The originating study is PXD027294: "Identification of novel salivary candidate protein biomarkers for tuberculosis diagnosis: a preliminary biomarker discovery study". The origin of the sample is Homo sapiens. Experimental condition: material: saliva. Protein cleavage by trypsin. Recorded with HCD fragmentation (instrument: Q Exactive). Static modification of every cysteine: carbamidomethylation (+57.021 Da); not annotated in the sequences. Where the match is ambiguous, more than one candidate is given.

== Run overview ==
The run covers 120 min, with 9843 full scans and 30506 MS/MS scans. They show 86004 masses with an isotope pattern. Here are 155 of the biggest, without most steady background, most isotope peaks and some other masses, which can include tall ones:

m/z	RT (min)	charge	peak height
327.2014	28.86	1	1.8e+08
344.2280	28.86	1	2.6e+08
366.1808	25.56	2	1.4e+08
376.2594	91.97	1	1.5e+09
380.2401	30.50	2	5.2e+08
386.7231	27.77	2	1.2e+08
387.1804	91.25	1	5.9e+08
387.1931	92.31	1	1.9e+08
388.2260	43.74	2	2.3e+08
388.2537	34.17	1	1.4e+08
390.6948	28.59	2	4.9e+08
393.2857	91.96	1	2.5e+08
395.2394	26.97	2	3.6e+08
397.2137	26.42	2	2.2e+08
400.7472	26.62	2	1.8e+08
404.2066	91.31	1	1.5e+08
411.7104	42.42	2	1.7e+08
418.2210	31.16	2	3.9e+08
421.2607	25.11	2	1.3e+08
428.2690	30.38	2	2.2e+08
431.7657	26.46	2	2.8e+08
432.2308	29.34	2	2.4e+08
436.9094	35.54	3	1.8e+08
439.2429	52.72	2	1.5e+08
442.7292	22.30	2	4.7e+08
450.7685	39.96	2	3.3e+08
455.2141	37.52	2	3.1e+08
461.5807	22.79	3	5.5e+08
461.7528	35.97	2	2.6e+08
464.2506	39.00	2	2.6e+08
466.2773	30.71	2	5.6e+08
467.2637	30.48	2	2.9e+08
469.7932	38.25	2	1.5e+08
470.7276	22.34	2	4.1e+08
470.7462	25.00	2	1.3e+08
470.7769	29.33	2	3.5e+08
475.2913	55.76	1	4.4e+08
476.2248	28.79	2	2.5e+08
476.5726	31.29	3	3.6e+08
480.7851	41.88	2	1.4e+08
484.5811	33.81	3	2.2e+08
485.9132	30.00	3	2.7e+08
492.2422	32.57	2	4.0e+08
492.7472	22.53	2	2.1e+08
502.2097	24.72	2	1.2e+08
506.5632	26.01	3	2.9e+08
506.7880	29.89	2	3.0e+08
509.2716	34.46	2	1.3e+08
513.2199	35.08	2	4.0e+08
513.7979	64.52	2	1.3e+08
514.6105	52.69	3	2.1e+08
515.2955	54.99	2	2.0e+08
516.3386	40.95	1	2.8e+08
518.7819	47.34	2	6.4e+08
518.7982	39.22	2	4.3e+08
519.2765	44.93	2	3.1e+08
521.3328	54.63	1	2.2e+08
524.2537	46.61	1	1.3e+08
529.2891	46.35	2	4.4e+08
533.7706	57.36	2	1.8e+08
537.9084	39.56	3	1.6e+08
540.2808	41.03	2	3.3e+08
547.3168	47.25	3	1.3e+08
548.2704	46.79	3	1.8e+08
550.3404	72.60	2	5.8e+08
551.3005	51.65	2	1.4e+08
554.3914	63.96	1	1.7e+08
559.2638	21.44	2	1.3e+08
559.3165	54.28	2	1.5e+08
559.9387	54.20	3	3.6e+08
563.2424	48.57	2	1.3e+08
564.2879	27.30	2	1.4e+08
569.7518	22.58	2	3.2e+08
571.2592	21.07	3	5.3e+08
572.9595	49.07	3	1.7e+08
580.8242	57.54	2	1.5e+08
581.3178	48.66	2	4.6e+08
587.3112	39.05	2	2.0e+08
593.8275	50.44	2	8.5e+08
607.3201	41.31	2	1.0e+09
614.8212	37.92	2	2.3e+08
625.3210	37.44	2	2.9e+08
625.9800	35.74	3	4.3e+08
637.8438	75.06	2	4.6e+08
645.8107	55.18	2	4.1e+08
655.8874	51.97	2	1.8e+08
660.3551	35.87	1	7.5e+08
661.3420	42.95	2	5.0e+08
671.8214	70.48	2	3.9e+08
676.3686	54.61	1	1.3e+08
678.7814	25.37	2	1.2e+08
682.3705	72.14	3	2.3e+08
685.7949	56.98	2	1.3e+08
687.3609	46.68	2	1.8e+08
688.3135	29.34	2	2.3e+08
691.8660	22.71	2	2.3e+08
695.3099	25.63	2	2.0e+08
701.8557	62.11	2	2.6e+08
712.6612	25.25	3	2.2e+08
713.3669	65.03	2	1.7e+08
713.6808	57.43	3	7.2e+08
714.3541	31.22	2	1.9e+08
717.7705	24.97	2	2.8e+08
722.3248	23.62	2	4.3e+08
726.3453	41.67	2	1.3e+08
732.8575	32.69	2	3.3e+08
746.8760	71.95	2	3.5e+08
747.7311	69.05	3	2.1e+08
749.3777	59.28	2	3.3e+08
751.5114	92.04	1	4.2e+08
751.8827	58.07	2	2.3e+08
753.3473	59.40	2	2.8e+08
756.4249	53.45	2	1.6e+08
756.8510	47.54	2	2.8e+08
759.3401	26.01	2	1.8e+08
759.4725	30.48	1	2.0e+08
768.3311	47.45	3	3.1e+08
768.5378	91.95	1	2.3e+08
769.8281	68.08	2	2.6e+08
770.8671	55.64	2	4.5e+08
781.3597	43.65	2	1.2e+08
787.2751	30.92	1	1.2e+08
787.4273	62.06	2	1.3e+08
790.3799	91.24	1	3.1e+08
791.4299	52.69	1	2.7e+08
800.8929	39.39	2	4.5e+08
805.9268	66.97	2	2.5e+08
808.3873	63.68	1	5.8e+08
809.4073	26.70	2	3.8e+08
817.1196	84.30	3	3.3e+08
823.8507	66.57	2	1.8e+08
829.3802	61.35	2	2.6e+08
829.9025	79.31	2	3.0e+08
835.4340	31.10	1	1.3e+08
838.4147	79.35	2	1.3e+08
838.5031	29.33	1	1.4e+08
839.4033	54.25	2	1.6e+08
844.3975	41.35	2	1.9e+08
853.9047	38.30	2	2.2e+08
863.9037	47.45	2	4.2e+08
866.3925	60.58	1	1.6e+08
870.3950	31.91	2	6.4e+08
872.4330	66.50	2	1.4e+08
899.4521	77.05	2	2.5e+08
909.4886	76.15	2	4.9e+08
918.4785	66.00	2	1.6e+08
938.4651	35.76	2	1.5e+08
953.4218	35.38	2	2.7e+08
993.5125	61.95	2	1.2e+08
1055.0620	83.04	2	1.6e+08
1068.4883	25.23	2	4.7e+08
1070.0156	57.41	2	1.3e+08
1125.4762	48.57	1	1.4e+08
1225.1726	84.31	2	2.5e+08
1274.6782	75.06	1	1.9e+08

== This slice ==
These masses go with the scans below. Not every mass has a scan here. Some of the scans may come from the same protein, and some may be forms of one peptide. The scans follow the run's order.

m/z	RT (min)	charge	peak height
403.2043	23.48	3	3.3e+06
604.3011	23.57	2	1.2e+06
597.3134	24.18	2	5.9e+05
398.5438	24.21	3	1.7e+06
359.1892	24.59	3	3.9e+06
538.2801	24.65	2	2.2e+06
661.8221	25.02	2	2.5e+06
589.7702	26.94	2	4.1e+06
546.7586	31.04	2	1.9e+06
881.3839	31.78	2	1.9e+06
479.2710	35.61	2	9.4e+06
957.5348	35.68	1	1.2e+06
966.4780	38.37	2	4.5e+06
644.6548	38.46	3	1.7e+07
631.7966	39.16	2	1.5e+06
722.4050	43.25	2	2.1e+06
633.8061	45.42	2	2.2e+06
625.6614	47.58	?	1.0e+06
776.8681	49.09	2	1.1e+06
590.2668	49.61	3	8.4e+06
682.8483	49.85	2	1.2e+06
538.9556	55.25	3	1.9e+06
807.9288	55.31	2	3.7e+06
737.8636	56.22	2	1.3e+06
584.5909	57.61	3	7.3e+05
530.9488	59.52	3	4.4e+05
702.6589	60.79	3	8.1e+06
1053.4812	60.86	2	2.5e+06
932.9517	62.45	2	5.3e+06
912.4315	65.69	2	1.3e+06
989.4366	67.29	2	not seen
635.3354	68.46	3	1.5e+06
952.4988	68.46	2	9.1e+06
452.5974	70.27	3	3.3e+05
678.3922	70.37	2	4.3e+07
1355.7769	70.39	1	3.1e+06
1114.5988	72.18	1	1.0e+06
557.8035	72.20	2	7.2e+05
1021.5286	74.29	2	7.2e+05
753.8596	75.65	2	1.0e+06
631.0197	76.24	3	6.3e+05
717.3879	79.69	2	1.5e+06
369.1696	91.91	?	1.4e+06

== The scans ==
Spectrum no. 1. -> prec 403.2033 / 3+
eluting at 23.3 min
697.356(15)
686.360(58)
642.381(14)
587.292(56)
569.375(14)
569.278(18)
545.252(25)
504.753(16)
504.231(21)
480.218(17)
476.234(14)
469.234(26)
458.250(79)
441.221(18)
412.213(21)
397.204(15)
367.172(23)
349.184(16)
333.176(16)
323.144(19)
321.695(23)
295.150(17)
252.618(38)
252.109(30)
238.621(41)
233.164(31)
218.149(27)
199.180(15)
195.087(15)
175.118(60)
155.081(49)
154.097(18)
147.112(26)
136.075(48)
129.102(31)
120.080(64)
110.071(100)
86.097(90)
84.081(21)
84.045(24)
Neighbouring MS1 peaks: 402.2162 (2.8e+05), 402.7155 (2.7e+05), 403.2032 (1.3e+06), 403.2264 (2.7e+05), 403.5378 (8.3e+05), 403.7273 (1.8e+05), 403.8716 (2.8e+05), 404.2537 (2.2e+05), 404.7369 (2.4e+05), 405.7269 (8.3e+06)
Proposed peptides:
#1 QAAGGHVEPWR - 99%
Source protein: IgGFc-binding protein (FCGBP, Q9Y6R7)
Matched peaks: {"immonium E-H2O": 84.05, "immonium H": 110.07, "y1": 175.12, "int. GH": 195.09, "int. GGH": 252.11, "b6-H2O²⁺": 252.62, "int. AGGH": 323.14, "b5-H2O": 367.17, "y6²⁺": 412.21, "y3-NH3": 441.22, "y3": 458.25, "y8²⁺": 469.23, "b6-H2O": 504.23, "y9²⁺": 504.75, "y4-H2O": 569.28, "y4": 587.29, "y5": 686.36}

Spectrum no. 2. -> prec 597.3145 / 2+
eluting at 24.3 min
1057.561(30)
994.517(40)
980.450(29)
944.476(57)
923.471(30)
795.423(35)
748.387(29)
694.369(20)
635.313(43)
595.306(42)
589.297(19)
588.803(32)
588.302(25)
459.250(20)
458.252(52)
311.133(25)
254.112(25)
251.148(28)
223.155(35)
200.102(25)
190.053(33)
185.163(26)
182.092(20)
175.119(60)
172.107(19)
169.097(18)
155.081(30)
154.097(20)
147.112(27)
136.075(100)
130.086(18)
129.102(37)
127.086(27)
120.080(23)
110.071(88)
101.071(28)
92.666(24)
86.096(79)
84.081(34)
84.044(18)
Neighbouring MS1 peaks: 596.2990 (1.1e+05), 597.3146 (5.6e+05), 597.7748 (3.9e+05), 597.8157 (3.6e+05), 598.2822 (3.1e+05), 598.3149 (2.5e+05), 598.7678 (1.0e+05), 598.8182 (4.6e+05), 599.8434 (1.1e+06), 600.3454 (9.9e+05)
Proposed peptides:
#1 QAAGATVHPWR - 99%
Source protein: IgGFc-binding protein (FCGBP, Q9Y6R7)
Matched peaks: {"immonium Q-NH3": 84.04, "a1": 101.07, "immonium H": 110.07, "a2": 172.11, "y1": 175.12, "b2-H2O": 182.09, "b2": 200.10, "b3-NH3": 254.11, "b4-NH3": 311.13, "y3": 458.25, "precursor-H2O²⁺": 588.30, "precursor-NH3²⁺": 588.80, "y4": 595.31, "y5": 694.37, "y6": 795.42, "y8": 923.47, "y9": 994.52}

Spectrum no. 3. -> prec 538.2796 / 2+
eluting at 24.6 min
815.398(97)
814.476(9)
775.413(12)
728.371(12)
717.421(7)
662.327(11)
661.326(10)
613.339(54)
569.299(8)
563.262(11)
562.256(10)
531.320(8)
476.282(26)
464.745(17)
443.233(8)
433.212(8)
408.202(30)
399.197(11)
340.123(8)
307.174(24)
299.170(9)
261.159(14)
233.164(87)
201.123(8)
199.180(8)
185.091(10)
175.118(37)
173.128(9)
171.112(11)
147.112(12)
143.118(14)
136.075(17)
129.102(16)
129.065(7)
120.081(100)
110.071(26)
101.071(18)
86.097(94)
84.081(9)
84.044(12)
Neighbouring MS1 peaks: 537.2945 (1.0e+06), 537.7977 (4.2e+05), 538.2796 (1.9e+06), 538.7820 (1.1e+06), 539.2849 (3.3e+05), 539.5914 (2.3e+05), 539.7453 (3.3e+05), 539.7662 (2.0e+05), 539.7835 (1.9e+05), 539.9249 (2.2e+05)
Proposed peptides:
#1 FISDHSITR - 99%
Source protein: Scavenger receptor cysteine-rich domain-containing protein DMBT1 (DMBT1, Q9UGM3)
Matched peaks: {"immonium L/I": 86.10, "immonium H": 110.07, "immonium F": 120.08, "int. IS-CO": 173.13, "y1": 175.12, "int. IS": 201.12, "a2": 233.16, "b2": 261.16, "y5²⁺": 307.17, "int. SDH": 340.12, "y7-H2O²⁺": 399.20, "y7²⁺": 408.20, "y8²⁺": 464.75, "y4": 476.28, "y5": 613.34, "y6": 728.37, "y7": 815.40}

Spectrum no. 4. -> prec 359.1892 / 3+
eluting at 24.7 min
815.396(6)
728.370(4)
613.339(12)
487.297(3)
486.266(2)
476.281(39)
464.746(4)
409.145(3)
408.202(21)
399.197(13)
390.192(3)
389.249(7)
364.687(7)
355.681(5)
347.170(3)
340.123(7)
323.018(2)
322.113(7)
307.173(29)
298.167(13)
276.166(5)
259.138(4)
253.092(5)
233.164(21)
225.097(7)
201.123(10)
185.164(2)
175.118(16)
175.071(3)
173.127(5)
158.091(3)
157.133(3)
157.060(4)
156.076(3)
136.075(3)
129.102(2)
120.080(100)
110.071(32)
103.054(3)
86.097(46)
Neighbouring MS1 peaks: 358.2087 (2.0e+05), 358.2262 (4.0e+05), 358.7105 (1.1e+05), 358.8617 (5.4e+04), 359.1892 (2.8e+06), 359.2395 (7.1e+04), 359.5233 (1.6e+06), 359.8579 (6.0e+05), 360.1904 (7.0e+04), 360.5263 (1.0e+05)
The same neutral mass as scan 3, in a different charge state and at about the same time. The peaks in common include that scan's y1, y4, y5, y5²⁺, y6, y7, y7²⁺ and y8²⁺.
Proposed peptides:
#1 FISDHSITR - 99%
Source protein: Scavenger receptor cysteine-rich domain-containing protein DMBT1 (DMBT1, Q9UGM3)
Matched peaks: {"immonium L/I": 86.10, "immonium H": 110.07, "immonium F": 120.08, "y1-NH3": 158.09, "int. IS-CO": 173.13, "y1": 175.12, "int. IS": 201.12, "int. HS": 225.10, "a2": 233.16, "int. DH": 253.09, "y2-NH3": 259.14, "y2": 276.17, "y5-H2O²⁺": 298.17, "y5²⁺": 307.17, "int. SDH-H2O": 322.11, "int. SDH": 340.12, "y6-H2O²⁺": 355.68, "y6²⁺": 364.69, "y3": 389.25, "y7-H2O²⁺": 399.20, "y7²⁺": 408.20, "y8²⁺": 464.75, "y4": 476.28, "y5": 613.34, "y6": 728.37, "y7": 815.40}

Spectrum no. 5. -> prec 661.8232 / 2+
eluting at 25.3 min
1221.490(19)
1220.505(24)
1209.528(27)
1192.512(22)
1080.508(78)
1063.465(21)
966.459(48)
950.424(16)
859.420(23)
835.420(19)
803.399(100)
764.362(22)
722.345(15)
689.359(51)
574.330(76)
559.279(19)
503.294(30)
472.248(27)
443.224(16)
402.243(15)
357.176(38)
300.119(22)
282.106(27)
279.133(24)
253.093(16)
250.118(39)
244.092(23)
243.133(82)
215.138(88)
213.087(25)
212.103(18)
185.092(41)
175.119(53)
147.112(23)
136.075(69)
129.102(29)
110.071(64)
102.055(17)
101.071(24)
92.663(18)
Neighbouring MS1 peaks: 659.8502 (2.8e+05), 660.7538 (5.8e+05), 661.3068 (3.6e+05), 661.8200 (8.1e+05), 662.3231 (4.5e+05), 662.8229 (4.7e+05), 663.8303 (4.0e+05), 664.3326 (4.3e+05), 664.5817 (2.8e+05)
Proposed peptides:
#1 IENYNDATQVR - 99%
Source protein: Alpha-amylase 1A (AMY1A, P0DUB6) (or a close relative)
Matched peaks: {"immonium Q": 101.07, "immonium E": 102.06, "immonium Y": 136.08, "y1": 175.12, "a2": 215.14, "b2": 243.13, "int. EN": 244.09, "b3": 357.18, "y3": 402.24, "y4": 503.29, "y5": 574.33, "y6": 689.36, "y7": 803.40, "y8": 966.46, "y9-NH3": 1063.47, "y9": 1080.51, "y10-NH3": 1192.51, "y10": 1209.53}

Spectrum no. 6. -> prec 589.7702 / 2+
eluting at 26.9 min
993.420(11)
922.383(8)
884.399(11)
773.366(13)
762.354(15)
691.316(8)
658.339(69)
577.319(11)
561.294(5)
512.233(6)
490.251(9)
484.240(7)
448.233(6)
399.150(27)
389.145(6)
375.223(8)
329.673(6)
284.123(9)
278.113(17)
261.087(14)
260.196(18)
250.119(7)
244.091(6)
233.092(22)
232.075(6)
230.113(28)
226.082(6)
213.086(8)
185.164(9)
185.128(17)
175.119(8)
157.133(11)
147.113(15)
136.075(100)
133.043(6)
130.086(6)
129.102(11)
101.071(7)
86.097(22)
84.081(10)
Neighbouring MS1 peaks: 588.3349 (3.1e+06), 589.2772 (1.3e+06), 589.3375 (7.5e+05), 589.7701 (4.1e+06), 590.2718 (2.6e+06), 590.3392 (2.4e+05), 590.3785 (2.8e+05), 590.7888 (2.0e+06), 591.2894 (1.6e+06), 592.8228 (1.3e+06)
Proposed peptides:
#1 YNQDPADDLK - 99%
Source protein: IgGFc-binding protein (FCGBP, Q9Y6R7)
Matched peaks: {"immonium K-NH3": 84.08, "immonium L/I": 86.10, "immonium Q": 101.07, "y1-H2O": 129.10, "y1-NH3": 130.09, "immonium Y": 136.08, "y1": 147.11, "int. DP": 213.09, "int. QD": 244.09, "a2": 250.12, "y2": 260.20, "b2-NH3": 261.09, "b2": 278.11, "int. DPA": 284.12, "y6²⁺": 329.67, "y3": 375.22, "b3-NH3": 389.15, "int. DPAD": 399.15, "y4": 490.25, "int. PADDL": 512.23, "y6": 658.34, "y7": 773.37, "y8-NH3": 884.40}

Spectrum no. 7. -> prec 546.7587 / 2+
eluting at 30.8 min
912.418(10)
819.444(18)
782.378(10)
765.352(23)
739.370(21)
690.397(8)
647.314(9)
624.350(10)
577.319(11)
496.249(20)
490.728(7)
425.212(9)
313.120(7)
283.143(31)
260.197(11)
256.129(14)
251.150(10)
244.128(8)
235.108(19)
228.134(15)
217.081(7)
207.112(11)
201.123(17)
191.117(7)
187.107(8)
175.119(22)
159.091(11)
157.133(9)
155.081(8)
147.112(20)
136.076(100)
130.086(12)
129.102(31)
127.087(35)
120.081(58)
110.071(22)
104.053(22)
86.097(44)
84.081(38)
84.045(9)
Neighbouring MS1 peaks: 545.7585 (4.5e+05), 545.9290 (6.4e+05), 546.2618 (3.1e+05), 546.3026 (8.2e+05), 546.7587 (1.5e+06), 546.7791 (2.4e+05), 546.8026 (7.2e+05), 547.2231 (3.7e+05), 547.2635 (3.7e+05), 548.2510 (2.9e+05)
Proposed peptides:
#1 (+43.01)-YFDKASYR - 45%
#2 YFDK(+43.01)ASYR - 25%
Source protein: Transketolase (TKT, P29401), if the peptide is right
Matched peaks, assuming the first: {"immonium K-NH3": 84.08, "immonium F": 120.08, "immonium Y": 136.08, "y1": 175.12, "y3": 425.21, "y4": 496.25, "y5": 624.35, "y6": 739.37}

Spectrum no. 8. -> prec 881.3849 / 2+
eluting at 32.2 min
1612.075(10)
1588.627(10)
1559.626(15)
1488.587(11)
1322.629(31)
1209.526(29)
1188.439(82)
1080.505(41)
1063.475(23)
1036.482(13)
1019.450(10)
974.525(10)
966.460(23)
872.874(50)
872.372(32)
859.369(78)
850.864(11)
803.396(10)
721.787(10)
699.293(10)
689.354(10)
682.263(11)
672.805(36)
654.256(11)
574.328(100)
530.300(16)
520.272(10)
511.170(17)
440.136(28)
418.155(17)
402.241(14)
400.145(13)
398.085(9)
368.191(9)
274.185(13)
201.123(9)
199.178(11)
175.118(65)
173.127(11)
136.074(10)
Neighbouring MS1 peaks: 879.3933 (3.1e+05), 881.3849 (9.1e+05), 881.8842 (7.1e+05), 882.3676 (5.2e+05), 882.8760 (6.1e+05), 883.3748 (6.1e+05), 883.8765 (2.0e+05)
Relative to scan 5, this peptide measures about 439.12 Da heavier. Shared peaks include scan 5's y1, y3, y5, y6, y7, y8 and y9. Moved by the same mass: scan 5's b2 to 682.26 (b7 here).
Proposed peptides:
#1 TGSGDIENYNDATQVR with a sodium ion in place of a proton (+21.982 Da) (unlocalised) - 90%
Source protein: Alpha-amylase 1A (AMY1A, P0DUB6) (or a close relative)
Matched peaks: {"immonium Y": 136.07, "y1": 175.12, "y2": 274.19, "y3": 402.24, "b5": 440.14, "y5": 574.33, "b7": 682.26, "y6": 689.35, "y7": 803.40, "precursor-H2O²⁺": 872.37, "precursor-NH3²⁺": 872.87, "y8": 966.46, "y9-NH3": 1063.48, "y9": 1080.51, "b11": 1188.44, "y11": 1322.63, "b14": 1488.59}

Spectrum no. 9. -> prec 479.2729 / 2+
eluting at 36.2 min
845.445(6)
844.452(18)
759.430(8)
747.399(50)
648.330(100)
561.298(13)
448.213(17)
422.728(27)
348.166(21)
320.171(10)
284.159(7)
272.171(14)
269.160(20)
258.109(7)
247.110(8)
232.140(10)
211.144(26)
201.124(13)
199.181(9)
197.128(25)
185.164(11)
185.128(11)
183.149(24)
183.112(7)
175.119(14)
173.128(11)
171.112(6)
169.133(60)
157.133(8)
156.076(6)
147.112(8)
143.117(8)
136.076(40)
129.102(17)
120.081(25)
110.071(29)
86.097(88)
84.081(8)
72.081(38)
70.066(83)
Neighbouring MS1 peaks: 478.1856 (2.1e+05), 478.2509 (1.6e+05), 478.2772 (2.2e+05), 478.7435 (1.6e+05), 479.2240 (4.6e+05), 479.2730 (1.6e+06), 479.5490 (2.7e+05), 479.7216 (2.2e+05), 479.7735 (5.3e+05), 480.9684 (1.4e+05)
Proposed peptides:
#1 LPVSLSEGR - 99%
Source protein: IgGFc-binding protein (FCGBP, Q9Y6R7)
Matched peaks: {"immonium P": 70.07, "immonium V": 72.08, "immonium L/I": 86.10, "int. PV-CO": 169.13, "int. SL-CO": 173.13, "y1": 175.12, "int. SL-H2O": 183.11, "a2": 183.15, "int. PV": 197.13, "int. SL": 201.12, "b2": 211.14, "y2": 232.14, "int. PVS": 284.16, "y8²⁺": 422.73, "y4": 448.21, "y5": 561.30, "y6": 648.33, "y7": 747.40, "y8": 844.45}

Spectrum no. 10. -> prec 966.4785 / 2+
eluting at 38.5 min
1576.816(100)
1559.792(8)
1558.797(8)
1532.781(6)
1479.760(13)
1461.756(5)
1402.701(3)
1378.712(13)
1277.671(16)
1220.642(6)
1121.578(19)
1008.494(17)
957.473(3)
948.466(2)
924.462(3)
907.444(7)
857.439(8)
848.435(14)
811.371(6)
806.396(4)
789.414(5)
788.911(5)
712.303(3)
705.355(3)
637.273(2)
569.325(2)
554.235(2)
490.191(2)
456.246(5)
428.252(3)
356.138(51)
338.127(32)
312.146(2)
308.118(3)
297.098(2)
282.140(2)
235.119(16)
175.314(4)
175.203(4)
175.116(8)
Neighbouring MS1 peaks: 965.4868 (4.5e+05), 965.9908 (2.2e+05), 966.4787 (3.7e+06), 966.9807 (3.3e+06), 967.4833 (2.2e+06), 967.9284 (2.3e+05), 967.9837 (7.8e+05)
Proposed peptides:
#1 SMHPTTGVITTTSSQLDR - 99%
Source protein: Desmocollin-2 (DSC2, Q02487)
Matched peaks: {"y1": 175.12, "int. HP": 235.12, "b3-H2O": 338.13, "b3": 356.14, "int. PTTGV": 456.25, "b5": 554.24, "int. PTTGVI": 569.33, "b6-H2O": 637.27, "y6": 705.36, "b7": 712.30, "y15²⁺": 788.91, "y15²⁺ isotope": 789.41, "y7": 806.40, "b8": 811.37, "y16-H2O²⁺": 848.44, "y16²⁺": 857.44, "y8": 907.44, "b9": 924.46, "precursor-H2O²⁺": 957.47, "y9": 1008.49, "y10": 1121.58, "y11": 1220.64, "y12": 1277.67, "y13": 1378.71, "y14-H2O": 1461.76, "y14": 1479.76, "y15-H2O": 1558.80, "y15-NH3": 1559.79, "y15": 1576.82}

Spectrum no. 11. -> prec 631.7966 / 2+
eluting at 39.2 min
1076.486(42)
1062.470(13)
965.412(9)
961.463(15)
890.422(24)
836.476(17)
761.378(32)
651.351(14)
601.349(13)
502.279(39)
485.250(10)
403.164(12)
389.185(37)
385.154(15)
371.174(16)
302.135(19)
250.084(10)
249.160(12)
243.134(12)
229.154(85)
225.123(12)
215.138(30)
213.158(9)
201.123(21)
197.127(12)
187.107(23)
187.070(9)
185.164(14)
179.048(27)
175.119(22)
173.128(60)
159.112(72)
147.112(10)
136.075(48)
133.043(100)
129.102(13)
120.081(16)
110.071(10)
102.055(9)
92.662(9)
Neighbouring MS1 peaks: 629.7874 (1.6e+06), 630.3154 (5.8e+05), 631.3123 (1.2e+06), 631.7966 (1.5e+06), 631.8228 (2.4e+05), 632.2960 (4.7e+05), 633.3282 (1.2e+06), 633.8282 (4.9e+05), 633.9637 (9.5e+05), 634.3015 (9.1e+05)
Proposed peptides:
#1 SVDAECVPMVR - 99%
Source protein: Galectin-3-binding protein (LGALS3BP, Q08380)
Matched peaks: {"immonium E": 102.06, "immonium C(cam)": 133.04, "a2": 159.11, "y1": 175.12, "b2": 187.11, "b3": 302.14, "y4-NH3": 485.25, "y4": 502.28, "y5": 601.35, "y6": 761.38, "y7": 890.42, "y8": 961.46, "y9": 1076.49}

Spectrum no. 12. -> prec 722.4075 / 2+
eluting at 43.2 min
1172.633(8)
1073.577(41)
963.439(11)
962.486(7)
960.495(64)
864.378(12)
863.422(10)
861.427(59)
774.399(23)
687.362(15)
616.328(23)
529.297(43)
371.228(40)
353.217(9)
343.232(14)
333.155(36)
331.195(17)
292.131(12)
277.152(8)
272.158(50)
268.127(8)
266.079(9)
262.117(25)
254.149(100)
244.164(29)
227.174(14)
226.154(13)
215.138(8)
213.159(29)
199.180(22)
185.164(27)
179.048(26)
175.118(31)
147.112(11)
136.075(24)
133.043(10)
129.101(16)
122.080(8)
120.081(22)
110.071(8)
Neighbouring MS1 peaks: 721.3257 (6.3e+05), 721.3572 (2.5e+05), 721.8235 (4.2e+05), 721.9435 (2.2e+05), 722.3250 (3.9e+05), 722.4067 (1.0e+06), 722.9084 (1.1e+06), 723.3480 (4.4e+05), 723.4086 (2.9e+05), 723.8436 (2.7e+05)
Proposed peptides:
#1 LGTVIRK(+43.01)WNGEK - 35%
Source protein: Alpha-amylase 1A (AMY1A, P0DUB6) (or a close relative), if the peptide is right
Matched peaks: {"y1-H2O": 129.10, "y1": 147.11, "a3": 244.16, "b3-H2O": 254.15, "b3": 272.16, "a4": 343.23, "b4-H2O": 353.22, "b4": 371.23, "y7": 960.50, "y8": 1073.58}

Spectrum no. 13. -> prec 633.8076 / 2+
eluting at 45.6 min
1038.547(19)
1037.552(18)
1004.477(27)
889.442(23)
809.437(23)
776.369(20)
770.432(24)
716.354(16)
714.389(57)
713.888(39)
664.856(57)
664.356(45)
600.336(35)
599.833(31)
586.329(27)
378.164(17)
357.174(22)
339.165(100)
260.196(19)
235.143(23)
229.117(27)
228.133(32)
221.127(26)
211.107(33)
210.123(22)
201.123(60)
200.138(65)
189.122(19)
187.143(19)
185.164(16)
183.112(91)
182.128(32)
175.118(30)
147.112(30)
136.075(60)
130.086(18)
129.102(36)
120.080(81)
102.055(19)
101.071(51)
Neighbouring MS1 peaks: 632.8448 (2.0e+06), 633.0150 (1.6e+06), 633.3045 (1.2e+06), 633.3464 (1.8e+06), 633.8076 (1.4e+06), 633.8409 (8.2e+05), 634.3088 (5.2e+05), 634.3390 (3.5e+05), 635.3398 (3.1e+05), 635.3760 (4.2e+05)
Proposed peptides:
#1 VYDLCVVGGER - 60%
Source protein: IgGFc-binding protein (FCGBP, Q9Y6R7), if the peptide is right
Matched peaks: {"immonium E": 102.06, "immonium Y": 136.08, "y1": 175.12, "a2": 235.14, "b3": 378.16, "y7": 776.37, "y9": 1004.48}

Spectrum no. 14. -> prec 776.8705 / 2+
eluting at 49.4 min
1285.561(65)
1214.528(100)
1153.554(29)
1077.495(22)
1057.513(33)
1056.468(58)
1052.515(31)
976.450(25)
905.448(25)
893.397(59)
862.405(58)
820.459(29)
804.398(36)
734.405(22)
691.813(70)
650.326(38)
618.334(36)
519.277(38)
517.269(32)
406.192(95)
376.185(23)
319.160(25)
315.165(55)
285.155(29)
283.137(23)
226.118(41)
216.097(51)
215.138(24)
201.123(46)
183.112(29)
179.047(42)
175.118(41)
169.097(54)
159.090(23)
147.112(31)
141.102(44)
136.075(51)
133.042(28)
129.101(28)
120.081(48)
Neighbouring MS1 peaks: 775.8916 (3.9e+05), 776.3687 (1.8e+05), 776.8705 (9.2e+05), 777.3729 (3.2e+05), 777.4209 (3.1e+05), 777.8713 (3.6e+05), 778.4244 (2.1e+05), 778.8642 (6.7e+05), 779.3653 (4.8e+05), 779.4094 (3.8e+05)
Proposed peptides:
#1 GLPAGTYCDVISGDK - 99%
Source protein: Alpha-amylase 1A (AMY1A, P0DUB6) (or a close relative)
Matched peaks: {"y1-H2O": 129.10, "immonium C(cam)": 133.04, "immonium Y": 136.08, "y1": 147.11, "int. PAG": 226.12, "y3": 319.16, "y4": 406.19, "y5": 519.28, "y6": 618.33, "y13²⁺": 691.81, "y8": 893.40, "y9": 1056.47, "y11": 1214.53, "y12": 1285.56}

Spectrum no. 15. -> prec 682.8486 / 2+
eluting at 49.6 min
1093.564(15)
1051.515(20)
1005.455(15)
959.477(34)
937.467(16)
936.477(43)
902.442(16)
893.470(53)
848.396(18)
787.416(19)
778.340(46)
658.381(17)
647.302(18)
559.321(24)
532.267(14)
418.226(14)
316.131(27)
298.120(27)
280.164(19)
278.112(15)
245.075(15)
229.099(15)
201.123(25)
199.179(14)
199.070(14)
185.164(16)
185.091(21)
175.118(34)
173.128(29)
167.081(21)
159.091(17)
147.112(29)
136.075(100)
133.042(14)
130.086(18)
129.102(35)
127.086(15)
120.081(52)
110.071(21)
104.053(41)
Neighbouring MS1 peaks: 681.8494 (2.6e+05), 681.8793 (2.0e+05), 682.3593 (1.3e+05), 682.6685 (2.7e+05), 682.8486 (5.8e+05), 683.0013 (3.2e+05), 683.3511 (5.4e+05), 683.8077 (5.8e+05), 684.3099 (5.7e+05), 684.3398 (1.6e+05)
Proposed peptides:
#1 MPSLPSYK(+43.01)VGDK - 35%
Source protein: Transketolase (TKT, P29401), if the peptide is right
Matched peaks: {"immonium M": 104.05, "y1-H2O": 129.10, "y1-NH3": 130.09, "immonium Y": 136.08, "y1": 147.11, "b2": 229.10, "b3-H2O": 298.12, "b3": 316.13, "y4": 418.23, "y8": 936.48}

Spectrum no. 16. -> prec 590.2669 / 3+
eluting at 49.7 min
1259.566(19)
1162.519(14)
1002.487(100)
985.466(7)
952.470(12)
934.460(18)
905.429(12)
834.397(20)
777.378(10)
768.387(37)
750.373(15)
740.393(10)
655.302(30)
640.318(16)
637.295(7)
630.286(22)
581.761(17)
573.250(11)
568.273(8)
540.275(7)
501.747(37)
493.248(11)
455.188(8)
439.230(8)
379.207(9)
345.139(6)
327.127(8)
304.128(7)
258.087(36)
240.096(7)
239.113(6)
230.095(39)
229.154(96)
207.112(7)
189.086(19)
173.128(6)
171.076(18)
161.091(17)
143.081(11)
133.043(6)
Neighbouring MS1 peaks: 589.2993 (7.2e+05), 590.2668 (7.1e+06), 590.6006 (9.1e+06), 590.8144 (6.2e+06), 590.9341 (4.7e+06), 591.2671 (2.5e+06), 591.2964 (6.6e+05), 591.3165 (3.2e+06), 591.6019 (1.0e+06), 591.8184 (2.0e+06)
Proposed peptides:
#1 STSSFPCPAGHFNGFR - 99%
Source protein: Galectin-3-binding protein (LGALS3BP, Q08380)
Matched peaks: {"immonium C(cam)": 133.04, "a2": 161.09, "b2-H2O": 171.08, "b2": 189.09, "int. PC-CO": 230.10, "int. PC": 258.09, "b4-H2O": 345.14, "y3": 379.21, "y4": 493.25, "y9²⁺": 501.75, "y10-NH3²⁺": 573.25, "y10²⁺": 581.76, "y11²⁺": 630.29, "y5": 640.32, "y6": 777.38, "y7": 834.40, "y8": 905.43, "y9-NH3": 985.47, "y9": 1002.49, "y10": 1162.52, "y11": 1259.57}

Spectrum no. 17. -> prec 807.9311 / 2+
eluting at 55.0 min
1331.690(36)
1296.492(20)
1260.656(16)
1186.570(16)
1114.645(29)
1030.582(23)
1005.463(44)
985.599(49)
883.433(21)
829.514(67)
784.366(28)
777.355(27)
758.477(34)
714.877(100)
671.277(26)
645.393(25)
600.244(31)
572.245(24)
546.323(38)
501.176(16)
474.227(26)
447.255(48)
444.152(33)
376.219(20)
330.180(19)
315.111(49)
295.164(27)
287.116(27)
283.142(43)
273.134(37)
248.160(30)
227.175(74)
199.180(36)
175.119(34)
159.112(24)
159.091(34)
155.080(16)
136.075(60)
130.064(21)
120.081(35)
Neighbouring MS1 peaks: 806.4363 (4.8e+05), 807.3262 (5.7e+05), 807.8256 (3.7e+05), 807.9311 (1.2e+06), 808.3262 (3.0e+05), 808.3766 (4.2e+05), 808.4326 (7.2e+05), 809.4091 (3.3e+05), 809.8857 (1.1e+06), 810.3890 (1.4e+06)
Proposed peptides:
#1 SVPGCEGVALVVAQTK - 99%
Source protein: IgGFc-binding protein (FCGBP, Q9Y6R7)
Matched peaks: {"a2": 159.11, "y2": 248.16, "int. PGC": 315.11, "y3": 376.22, "int. PGCE": 444.15, "y4": 447.26, "int. PGCEG": 501.18, "y5": 546.32, "int. PGCEGV": 600.24, "y6": 645.39, "y14²⁺": 714.88, "y7": 758.48, "y8": 829.51, "y10": 985.60, "y11": 1114.65, "y13": 1331.69}

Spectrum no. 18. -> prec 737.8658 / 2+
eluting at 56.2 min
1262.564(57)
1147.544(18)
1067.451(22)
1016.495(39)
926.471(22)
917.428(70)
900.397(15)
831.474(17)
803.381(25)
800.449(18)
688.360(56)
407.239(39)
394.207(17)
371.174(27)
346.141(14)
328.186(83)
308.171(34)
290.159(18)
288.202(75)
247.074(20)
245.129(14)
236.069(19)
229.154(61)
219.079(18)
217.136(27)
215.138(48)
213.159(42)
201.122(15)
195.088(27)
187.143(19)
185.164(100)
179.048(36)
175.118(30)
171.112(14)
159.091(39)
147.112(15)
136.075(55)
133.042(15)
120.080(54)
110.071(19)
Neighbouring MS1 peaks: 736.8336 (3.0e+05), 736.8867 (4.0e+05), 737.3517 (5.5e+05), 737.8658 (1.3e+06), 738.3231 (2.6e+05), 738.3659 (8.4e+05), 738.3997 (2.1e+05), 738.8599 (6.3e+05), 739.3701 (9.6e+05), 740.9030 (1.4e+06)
Proposed peptides:
#1 LVDMVNDGVEDLR - 99%
Source protein: Glutathione S-transferase P (GSTP1, P09211)
Matched peaks: {"y1": 175.12, "a2": 185.16, "b2": 213.16, "int. DM-CO": 219.08, "int. DM": 247.07, "y2": 288.20, "b3": 328.19, "int. VDM": 346.14, "y6": 688.36, "y7": 803.38, "y8-NH3": 900.40, "y8": 917.43, "y9": 1016.50, "y10": 1147.54, "y11": 1262.56}

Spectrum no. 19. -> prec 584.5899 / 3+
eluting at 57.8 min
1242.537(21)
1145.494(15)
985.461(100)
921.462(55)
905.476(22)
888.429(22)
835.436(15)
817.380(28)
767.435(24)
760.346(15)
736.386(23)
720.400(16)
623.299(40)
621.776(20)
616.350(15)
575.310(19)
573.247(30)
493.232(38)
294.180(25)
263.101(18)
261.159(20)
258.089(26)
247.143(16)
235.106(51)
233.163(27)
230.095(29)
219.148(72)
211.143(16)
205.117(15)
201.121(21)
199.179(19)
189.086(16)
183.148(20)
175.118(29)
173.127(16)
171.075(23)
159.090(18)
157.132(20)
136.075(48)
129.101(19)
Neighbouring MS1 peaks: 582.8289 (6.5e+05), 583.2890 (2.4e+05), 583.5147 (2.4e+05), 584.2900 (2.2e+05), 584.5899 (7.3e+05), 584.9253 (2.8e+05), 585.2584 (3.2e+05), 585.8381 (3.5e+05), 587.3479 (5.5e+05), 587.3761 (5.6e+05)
Against scan 16, the neutral mass is about 17.03 Da lighter. Shared peaks include that scan's b2. Shifted by that mass, divided by the ion's charge: that scan's y5 to 623.30, y6 to 760.35, y7 to 817.38, y9 to 985.46, y9²⁺ to 493.23.
Proposed peptides:
#1 STSSFPCPAGHFN(-17.03)GFR - 70%
Source protein: Galectin-3-binding protein (LGALS3BP, Q08380), if the peptide is right
Matched peaks: {"b2-H2O": 171.08, "y1": 175.12, "b2": 189.09, "y9²⁺": 493.23, "y10²⁺": 573.25, "y11²⁺": 621.78, "y5": 623.30, "y6": 760.35, "y7": 817.38, "y9": 985.46, "y10": 1145.49, "y11": 1242.54}

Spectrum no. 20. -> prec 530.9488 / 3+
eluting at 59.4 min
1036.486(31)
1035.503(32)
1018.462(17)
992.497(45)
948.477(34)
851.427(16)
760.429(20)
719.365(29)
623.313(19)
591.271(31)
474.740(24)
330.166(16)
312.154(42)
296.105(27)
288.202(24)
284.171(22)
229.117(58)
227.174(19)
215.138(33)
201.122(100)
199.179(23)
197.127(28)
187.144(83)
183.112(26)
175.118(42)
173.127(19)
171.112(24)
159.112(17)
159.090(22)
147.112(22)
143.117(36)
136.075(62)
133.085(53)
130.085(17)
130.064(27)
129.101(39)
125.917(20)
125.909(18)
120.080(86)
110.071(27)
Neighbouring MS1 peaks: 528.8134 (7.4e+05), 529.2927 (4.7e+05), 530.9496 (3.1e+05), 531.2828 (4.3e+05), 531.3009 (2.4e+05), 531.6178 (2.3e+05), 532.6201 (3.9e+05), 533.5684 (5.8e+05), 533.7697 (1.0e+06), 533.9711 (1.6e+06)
Proposed peptides:
#1 IDITLSSVK(+43.01)CFHK - 40%
Source protein: Galectin-3-binding protein (LGALS3BP, Q08380), if the peptide is right
Matched peaks: {"immonium H": 110.07, "immonium F": 120.08, "y1-H2O": 129.10, "y1-NH3": 130.09, "y1": 147.11, "a2": 201.12, "b2": 229.12, "y2": 284.17, "int. DIT-H2O": 312.15, "int. DIT": 330.17, "y7²⁺": 474.74, "y4": 591.27, "y7": 948.48, "y8-NH3": 1018.46, "y8": 1035.50}

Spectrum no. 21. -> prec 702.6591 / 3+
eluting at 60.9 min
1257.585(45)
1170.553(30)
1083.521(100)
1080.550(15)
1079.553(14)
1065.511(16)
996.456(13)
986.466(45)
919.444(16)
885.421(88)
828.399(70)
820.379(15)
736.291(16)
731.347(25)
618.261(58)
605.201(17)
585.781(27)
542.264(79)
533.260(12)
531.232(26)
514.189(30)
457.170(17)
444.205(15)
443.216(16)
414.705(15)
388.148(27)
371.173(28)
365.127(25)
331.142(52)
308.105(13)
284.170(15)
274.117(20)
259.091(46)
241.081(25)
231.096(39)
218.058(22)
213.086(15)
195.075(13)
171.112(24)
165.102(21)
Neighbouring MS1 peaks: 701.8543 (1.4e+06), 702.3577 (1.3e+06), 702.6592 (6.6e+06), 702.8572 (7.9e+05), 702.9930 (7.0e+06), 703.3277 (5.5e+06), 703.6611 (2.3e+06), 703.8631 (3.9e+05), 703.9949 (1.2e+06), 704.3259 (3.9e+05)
Proposed peptides:
#1 EEFCGLLSSPTGPLSSCHK - 99%
Source protein: IgGFc-binding protein (FCGBP, Q9Y6R7)
Matched peaks: {"int. GL": 171.11, "int. CG": 218.06, "a2": 231.10, "b2-H2O": 241.08, "b2": 259.09, "y2": 284.17, "int. FC": 308.11, "int. CGL": 331.14, "int. FCG": 365.13, "b3-H2O": 388.15, "y7²⁺": 414.71, "y8²⁺": 443.22, "y3": 444.21, "y4": 531.23, "y10-H2O²⁺": 533.26, "y10²⁺": 542.26, "y11²⁺": 585.78, "b5-H2O": 605.20, "y5": 618.26, "y6": 731.35, "b6": 736.29, "y7": 828.40, "y8": 885.42, "y9": 986.47, "y10-H2O": 1065.51, "y10": 1083.52, "y11": 1170.55, "y12": 1257.59}

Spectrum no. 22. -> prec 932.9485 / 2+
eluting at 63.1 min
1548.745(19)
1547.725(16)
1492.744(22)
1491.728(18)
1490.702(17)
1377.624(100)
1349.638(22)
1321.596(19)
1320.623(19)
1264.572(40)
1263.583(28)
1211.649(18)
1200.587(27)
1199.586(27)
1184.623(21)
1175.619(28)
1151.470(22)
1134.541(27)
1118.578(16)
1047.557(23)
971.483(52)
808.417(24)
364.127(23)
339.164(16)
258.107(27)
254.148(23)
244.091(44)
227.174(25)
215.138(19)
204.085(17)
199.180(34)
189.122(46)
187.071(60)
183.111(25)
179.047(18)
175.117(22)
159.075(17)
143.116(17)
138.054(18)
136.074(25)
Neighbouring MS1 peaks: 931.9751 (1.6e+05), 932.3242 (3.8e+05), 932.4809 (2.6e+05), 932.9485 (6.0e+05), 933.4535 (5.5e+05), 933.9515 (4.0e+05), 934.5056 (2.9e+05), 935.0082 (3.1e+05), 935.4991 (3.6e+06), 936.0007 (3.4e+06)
Proposed peptides:
#1 ILTVEDHYYEGGIGEAV - 99%
Source protein: Transketolase (TKT, P29401)
Matched peaks: {"immonium Y": 136.07, "y2": 189.12, "a2": 199.18, "b2": 227.17, "int. EGG": 244.09, "int. GEA": 258.11, "b7": 808.42, "b8": 971.48, "b9": 1134.54, "b10": 1263.58, "b11": 1320.62, "a12": 1349.64, "b12": 1377.62, "b13": 1490.70, "b14": 1547.73}

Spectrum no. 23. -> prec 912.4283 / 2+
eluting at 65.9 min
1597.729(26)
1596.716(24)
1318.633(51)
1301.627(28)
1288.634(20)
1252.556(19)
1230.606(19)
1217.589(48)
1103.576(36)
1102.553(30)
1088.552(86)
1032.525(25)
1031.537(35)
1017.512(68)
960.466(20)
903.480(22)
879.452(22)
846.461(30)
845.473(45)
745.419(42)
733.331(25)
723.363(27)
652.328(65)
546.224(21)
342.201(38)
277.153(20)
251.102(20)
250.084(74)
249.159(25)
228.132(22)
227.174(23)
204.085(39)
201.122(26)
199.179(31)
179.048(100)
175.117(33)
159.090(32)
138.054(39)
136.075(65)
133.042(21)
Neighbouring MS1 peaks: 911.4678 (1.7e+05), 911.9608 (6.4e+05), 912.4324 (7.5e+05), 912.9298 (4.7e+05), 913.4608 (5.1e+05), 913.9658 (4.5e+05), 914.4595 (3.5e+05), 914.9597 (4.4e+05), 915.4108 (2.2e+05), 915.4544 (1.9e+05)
Proposed peptides:
#1 QAFTDVATGSLGQGLGAAC - 60%
Source protein: Transketolase (TKT, P29401), if the peptide is right
Matched peaks: {"immonium C(cam)": 133.04, "y1": 179.05, "y2": 250.08, "b5-NH3": 546.22, "y8": 733.33}

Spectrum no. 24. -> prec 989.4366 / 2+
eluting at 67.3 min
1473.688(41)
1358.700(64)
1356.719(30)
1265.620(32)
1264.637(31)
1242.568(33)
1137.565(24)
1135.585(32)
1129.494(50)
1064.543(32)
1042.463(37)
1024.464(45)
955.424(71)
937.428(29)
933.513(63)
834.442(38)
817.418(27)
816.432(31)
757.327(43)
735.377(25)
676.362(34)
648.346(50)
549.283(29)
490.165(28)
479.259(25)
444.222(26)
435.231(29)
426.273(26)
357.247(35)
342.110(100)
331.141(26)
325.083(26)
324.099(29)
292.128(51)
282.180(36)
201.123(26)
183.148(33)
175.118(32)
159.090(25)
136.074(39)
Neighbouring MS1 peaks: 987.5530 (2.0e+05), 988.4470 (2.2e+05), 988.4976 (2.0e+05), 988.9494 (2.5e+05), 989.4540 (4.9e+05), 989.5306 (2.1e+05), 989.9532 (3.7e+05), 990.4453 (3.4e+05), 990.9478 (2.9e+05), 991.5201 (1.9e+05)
Against scan 21, the neutral mass is about 128.10 Da lighter. Moved by the same mass: scan 21's y5 to 490.17 (y4 here), y8 to 757.33 (y7 here), y10 to 955.42 (y9 here), y11 to 1042.46 (y10 here), y12 to 1129.49 (y11 here).
Proposed peptides:
#1 EEFCGLLSSPTGPLSSCH - 90%
Source protein: IgGFc-binding protein (FCGBP, Q9Y6R7)
Matched peaks: {"int. CGL": 331.14, "int. CGLL": 444.22, "y4": 490.17, "y7": 757.33, "y9-H2O": 937.43, "y9": 955.42, "y10-H2O": 1024.46, "y10": 1042.46, "y11": 1129.49, "y12": 1242.57}

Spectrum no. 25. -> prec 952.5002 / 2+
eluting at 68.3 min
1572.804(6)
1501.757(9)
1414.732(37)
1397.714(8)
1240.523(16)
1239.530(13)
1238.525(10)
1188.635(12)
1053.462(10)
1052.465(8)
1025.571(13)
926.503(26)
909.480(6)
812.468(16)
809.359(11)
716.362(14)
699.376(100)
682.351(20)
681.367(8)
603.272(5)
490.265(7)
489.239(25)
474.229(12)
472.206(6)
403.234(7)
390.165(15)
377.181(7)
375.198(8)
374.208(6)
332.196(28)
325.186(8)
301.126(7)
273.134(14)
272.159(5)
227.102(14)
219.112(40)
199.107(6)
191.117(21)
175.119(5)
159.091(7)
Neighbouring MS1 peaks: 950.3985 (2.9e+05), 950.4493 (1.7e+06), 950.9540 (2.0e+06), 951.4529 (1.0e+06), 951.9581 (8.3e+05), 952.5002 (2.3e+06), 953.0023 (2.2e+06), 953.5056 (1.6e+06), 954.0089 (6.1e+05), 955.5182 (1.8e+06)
Proposed peptides:
#1 AFLASPEYVNLPINGNGK - 99%
Source protein: Glutathione S-transferase P (GSTP1, P09211)
Matched peaks: {"a2": 191.12, "int. PE-CO": 199.11, "b2": 219.11, "int. PE": 227.10, "int. LAS": 272.16, "int. NLP": 325.19, "b3": 332.20, "y4": 375.20, "int. YVN": 377.18, "int. PEY": 390.17, "b4": 403.23, "y5": 489.24, "b5": 490.27, "int. PEYVN": 603.27, "y7-NH3": 682.35, "y7": 699.38, "b7": 716.36, "y8": 812.47, "y9-NH3": 909.48, "y9": 926.50, "y10": 1025.57, "y11": 1188.64, "y13-NH3": 1397.71, "y13": 1414.73, "y14": 1501.76, "y15": 1572.80}

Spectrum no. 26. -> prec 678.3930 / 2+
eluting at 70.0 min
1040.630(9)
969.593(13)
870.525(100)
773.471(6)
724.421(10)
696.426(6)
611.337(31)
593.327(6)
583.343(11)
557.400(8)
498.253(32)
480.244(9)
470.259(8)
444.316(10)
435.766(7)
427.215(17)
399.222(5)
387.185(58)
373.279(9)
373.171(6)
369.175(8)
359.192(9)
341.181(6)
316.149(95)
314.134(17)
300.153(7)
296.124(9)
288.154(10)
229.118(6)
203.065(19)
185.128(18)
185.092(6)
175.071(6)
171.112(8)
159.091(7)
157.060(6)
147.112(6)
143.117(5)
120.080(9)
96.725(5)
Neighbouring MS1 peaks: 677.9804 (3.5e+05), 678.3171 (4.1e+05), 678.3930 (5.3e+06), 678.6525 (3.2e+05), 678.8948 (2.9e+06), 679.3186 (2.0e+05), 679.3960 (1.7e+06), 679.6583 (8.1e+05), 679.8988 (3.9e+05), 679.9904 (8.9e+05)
Proposed peptides:
#1 SDLAVPSELALLK - 99%
Source protein: Galectin-3-binding protein (LGALS3BP, Q08380)
Matched peaks: {"int. AV-CO": 143.12, "y1": 147.11, "int. AV": 171.11, "a2": 175.07, "int. PS": 185.09, "int. LA": 185.13, "b2": 203.07, "int. DL": 229.12, "a3": 288.15, "int. PSE-H2O": 296.12, "int. DLA": 300.15, "int. PSE": 314.13, "b3": 316.15, "a4": 359.19, "b4-H2O": 369.18, "y3": 373.28, "b4": 387.19, "int. DLAV": 399.22, "int. PSEL": 427.22, "y8²⁺": 435.77, "y4": 444.32, "int. PSELA": 498.25, "y5": 557.40, "int. PSELAL": 611.34, "y7": 773.47, "y8": 870.53, "y9": 969.59, "y10": 1040.63}

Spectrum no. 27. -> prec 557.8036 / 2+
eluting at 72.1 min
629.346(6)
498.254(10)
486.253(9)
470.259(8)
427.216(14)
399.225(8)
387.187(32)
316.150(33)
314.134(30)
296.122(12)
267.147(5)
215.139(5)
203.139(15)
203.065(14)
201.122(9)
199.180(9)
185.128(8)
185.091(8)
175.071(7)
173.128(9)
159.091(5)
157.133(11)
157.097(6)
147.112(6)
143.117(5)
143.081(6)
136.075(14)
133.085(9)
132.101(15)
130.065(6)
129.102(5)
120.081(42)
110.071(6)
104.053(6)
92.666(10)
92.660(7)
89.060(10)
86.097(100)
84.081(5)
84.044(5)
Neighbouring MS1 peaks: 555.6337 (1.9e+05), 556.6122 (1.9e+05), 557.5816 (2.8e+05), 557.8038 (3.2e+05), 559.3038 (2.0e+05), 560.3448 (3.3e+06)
Relative to scan 26, the neutral mass is about 241.18 Da lighter. Shared peaks include that scan's b2, b3 and b4. Moved by the same mass: that scan's y3 to 132.10 (y1 here), y4 to 203.14 (y2 here), y8 to 629.35 (y6 here).
Proposed peptides:
#1 SDLAVPSELAL - 99%
Source protein: Galectin-3-binding protein (LGALS3BP, Q08380)
Matched peaks: {"immonium E-H2O": 84.04, "immonium L/I": 86.10, "y1": 132.10, "int. PS-CO": 157.10, "a2": 175.07, "int. PS": 185.09, "y2-H2O": 185.13, "b2": 203.07, "y2": 203.14, "int. PSE-H2O": 296.12, "int. PSE": 314.13, "b3": 316.15, "b4": 387.19, "int. DLAV": 399.23, "int. PSEL": 427.22, "b5": 486.25, "int. PSELA": 498.25, "y6": 629.35}

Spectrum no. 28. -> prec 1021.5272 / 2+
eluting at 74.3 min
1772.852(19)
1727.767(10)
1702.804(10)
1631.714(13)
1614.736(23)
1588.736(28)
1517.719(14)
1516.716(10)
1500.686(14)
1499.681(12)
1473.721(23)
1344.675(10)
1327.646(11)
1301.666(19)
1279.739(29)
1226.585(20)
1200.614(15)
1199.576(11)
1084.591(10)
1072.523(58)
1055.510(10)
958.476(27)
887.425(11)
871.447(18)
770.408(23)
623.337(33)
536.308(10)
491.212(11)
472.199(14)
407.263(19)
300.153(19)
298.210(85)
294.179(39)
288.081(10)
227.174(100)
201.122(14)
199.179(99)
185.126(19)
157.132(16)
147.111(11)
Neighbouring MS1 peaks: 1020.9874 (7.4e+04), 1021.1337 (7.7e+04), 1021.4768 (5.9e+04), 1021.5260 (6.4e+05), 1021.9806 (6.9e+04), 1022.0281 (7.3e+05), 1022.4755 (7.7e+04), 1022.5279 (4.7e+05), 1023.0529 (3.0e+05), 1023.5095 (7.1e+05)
Proposed peptides: not identified

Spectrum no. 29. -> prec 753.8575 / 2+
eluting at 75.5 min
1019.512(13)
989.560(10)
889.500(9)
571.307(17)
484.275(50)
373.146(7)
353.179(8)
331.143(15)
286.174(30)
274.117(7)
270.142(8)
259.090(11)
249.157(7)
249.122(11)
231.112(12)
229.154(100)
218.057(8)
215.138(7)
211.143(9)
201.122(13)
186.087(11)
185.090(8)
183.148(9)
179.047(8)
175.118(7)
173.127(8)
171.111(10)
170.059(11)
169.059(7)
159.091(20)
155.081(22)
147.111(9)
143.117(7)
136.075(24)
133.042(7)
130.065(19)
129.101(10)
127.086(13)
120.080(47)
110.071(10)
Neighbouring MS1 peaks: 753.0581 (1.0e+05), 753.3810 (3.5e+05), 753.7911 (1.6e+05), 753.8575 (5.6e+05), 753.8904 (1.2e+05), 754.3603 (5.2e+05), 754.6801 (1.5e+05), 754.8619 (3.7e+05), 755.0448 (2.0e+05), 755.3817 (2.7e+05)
Relative to scan 24, this peptide measures about 471.16 Da lighter. Moved by the same mass: scan 24's y7 to 286.17 (y3 here), y9 to 484.28 (y5 here), y10 to 571.31 (y6 here).
Proposed peptides:
#1 EEFCGLLSSPTGPL - 75%
Source protein: IgGFc-binding protein (FCGBP, Q9Y6R7), if the peptide is right
Matched peaks: {"immonium F": 120.08, "int. GP-CO": 127.09, "immonium C(cam)": 133.04, "int. GL-CO": 143.12, "int. GP": 155.08, "int. GL": 171.11, "int. LS-CO": 173.13, "int. SP": 185.09, "int. LS": 201.12, "y2-H2O": 211.14, "int. CG": 218.06, "y2": 229.15, "b2": 259.09, "y3": 286.17, "int. CGL": 331.14, "int. PTGP": 353.18, "y5": 484.28, "y6": 571.31}

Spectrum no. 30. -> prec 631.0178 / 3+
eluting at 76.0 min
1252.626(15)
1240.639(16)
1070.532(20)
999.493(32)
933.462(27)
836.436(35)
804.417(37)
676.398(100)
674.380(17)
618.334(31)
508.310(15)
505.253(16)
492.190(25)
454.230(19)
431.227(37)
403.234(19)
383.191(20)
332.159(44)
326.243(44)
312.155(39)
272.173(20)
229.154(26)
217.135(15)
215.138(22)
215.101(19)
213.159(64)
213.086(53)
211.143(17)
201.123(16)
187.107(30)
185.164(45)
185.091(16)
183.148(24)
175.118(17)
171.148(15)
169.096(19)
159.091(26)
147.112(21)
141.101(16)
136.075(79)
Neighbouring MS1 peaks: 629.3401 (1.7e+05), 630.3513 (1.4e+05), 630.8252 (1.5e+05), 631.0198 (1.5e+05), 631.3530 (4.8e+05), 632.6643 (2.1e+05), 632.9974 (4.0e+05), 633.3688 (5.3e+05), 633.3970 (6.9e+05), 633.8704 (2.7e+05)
Proposed peptides:
#1 LVLIPDVAAYCPAYVVK - 99%
Source protein: IgGFc-binding protein (FCGBP, Q9Y6R7)
Matched peaks: {"immonium Y": 136.08, "int. PA-CO": 141.10, "y1": 147.11, "int. PA": 169.10, "int. IP-CO": 183.15, "int. PD-CO": 185.09, "a2": 185.16, "int. DV-CO": 187.11, "int. IP": 211.14, "int. PD": 213.09, "b2": 213.16, "int. DV": 215.10, "y2-NH3": 229.15, "int. PDV": 312.16, "b3": 326.24, "int. PAY": 332.16, "int. PDVA": 383.19, "int. PAYV": 431.23, "int. PDVAA": 454.23, "int. AYCP": 492.19, "y4": 508.31, "y6": 676.40, "y7": 836.44, "y8": 999.49, "y9": 1070.53, "y11": 1240.64}

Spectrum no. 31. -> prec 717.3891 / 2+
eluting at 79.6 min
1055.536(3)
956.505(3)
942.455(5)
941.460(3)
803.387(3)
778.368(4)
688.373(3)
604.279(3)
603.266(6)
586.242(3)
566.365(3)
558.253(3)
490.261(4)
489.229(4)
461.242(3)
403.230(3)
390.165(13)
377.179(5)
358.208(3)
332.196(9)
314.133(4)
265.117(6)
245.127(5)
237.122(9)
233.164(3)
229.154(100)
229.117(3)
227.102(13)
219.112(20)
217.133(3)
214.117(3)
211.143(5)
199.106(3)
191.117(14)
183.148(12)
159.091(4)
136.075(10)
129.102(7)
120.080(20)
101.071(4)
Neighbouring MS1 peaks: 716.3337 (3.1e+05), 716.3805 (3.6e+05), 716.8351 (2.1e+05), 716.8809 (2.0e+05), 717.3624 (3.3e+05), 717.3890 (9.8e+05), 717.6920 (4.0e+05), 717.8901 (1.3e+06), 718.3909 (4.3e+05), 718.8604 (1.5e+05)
Against scan 25, the neutral mass is about 470.22 Da lighter. Recurring here: that scan's b2, b3, b4 and b5. Moved by the same mass: scan 25's y7 to 229.15 (y2 here).
Proposed peptides:
#1 AFLASPEYVNLPI - 70%
Source protein: Glutathione S-transferase P (GSTP1, P09211), if the peptide is right
Matched peaks: {"immonium F": 120.08, "immonium Y": 136.08, "a2": 191.12, "int. PE-CO": 199.11, "y2-H2O": 211.14, "int. VN": 214.12, "b2": 219.11, "int. PE": 227.10, "y2": 229.15, "int. SPE": 314.13, "b3": 332.20, "int. YVN": 377.18, "int. PEY": 390.17, "b4": 403.23, "int. PEYV": 489.23, "b5": 490.26}

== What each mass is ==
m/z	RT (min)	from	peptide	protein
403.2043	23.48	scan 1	QAAGGHVEPWR	FCGBP
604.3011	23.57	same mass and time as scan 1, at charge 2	QAAGGHVEPWR	FCGBP
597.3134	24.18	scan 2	QAAGATVHPWR	FCGBP
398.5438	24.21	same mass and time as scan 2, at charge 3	QAAGATVHPWR	FCGBP
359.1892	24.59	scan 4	FISDHSITR	DMBT1
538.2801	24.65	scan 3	FISDHSITR	DMBT1
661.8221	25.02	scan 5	IENYNDATQVR	AMY1A (or a close relative)
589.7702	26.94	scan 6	YNQDPADDLK	FCGBP
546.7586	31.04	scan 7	(+43.01)-YFDKASYR (only a guess)	TKT, if the peptide is right
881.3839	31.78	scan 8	TGSGDIENYNDATQVR and a sodium ion in place of a proton (+21.982 Da), position not fixed by the fragments	AMY1A (or a close relative)
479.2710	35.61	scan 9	LPVSLSEGR	FCGBP
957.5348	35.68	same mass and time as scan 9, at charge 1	LPVSLSEGR	FCGBP
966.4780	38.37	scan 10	SMHPTTGVITTTSSQLDR	DSC2
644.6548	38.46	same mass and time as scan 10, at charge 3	SMHPTTGVITTTSSQLDR	DSC2
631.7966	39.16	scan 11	SVDAECVPMVR	LGALS3BP
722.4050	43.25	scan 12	LGTVIRK(+43.01)WNGEK (only a guess)	AMY1A (or a close relative), if the peptide is right
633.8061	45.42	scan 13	VYDLCVVGGER (uncertain)	FCGBP, if the peptide is right
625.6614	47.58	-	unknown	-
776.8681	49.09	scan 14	GLPAGTYCDVISGDK	AMY1A (or a close relative)
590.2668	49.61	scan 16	STSSFPCPAGHFNGFR	LGALS3BP
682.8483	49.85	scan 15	MPSLPSYK(+43.01)VGDK (only a guess)	TKT, if the peptide is right
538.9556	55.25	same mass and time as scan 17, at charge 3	SVPGCEGVALVVAQTK	FCGBP
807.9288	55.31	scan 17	SVPGCEGVALVVAQTK	FCGBP
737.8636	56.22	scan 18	LVDMVNDGVEDLR	GSTP1
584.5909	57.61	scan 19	STSSFPCPAGHFN(-17.03)GFR (uncertain)	LGALS3BP, if the peptide is right
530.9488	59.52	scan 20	IDITLSSVK(+43.01)CFHK (only a guess)	LGALS3BP, if the peptide is right
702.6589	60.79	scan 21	EEFCGLLSSPTGPLSSCHK	FCGBP
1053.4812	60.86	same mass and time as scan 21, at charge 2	EEFCGLLSSPTGPLSSCHK	FCGBP
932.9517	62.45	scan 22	ILTVEDHYYEGGIGEAV	TKT
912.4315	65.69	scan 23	QAFTDVATGSLGQGLGAAC (uncertain)	TKT, if the peptide is right
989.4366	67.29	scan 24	EEFCGLLSSPTGPLSSCH	FCGBP
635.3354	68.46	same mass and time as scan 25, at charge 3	AFLASPEYVNLPINGNGK	GSTP1
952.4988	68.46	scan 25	AFLASPEYVNLPINGNGK	GSTP1
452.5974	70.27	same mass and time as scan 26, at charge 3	SDLAVPSELALLK	LGALS3BP
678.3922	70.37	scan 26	SDLAVPSELALLK	LGALS3BP
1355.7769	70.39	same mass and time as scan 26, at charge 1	SDLAVPSELALLK	LGALS3BP
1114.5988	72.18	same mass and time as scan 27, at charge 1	SDLAVPSELAL	LGALS3BP
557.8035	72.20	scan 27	SDLAVPSELAL	LGALS3BP
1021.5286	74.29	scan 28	unknown	-
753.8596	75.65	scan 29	EEFCGLLSSPTGPL (uncertain)	FCGBP, if the peptide is right
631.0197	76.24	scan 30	LVLIPDVAAYCPAYVVK	FCGBP
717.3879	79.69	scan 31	AFLASPEYVNLPI (uncertain)	GSTP1, if the peptide is right
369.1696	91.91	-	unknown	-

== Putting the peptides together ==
- Scans 1, 2, 6, 9, 17, 21, 24 and 30: 8 peptides of IgGFc-binding protein (FCGBP, Q9Y6R7). These scans cover residues 333-365, 559-567, 1117-1127, 1458-1476, 1513-1523 and 2214-2223 of its 5405 residues. Scans 13 and 29 may belong here too.
- Scans 5, 8 and 14: 3 peptides of Alpha-amylase 1A (AMY1A, P0DUB6). These scans cover residues 158-173 and 458-472 of its 511 residues. Each could also come from a close relative. Scan 12 may belong here too.
- Scans 11, 16, 26 and 27: 4 peptides of Galectin-3-binding protein (LGALS3BP, Q08380). These scans cover residues 196-206, 311-323 and 555-570 of its 585 residues. Scans 19 and 20 may belong here too.
- Scans 18 and 25: 2 peptides of Glutathione S-transferase P (GSTP1, P09211). These scans cover residues 89-101 and 192-209 of its 210 residues. Scan 31 may belong here too.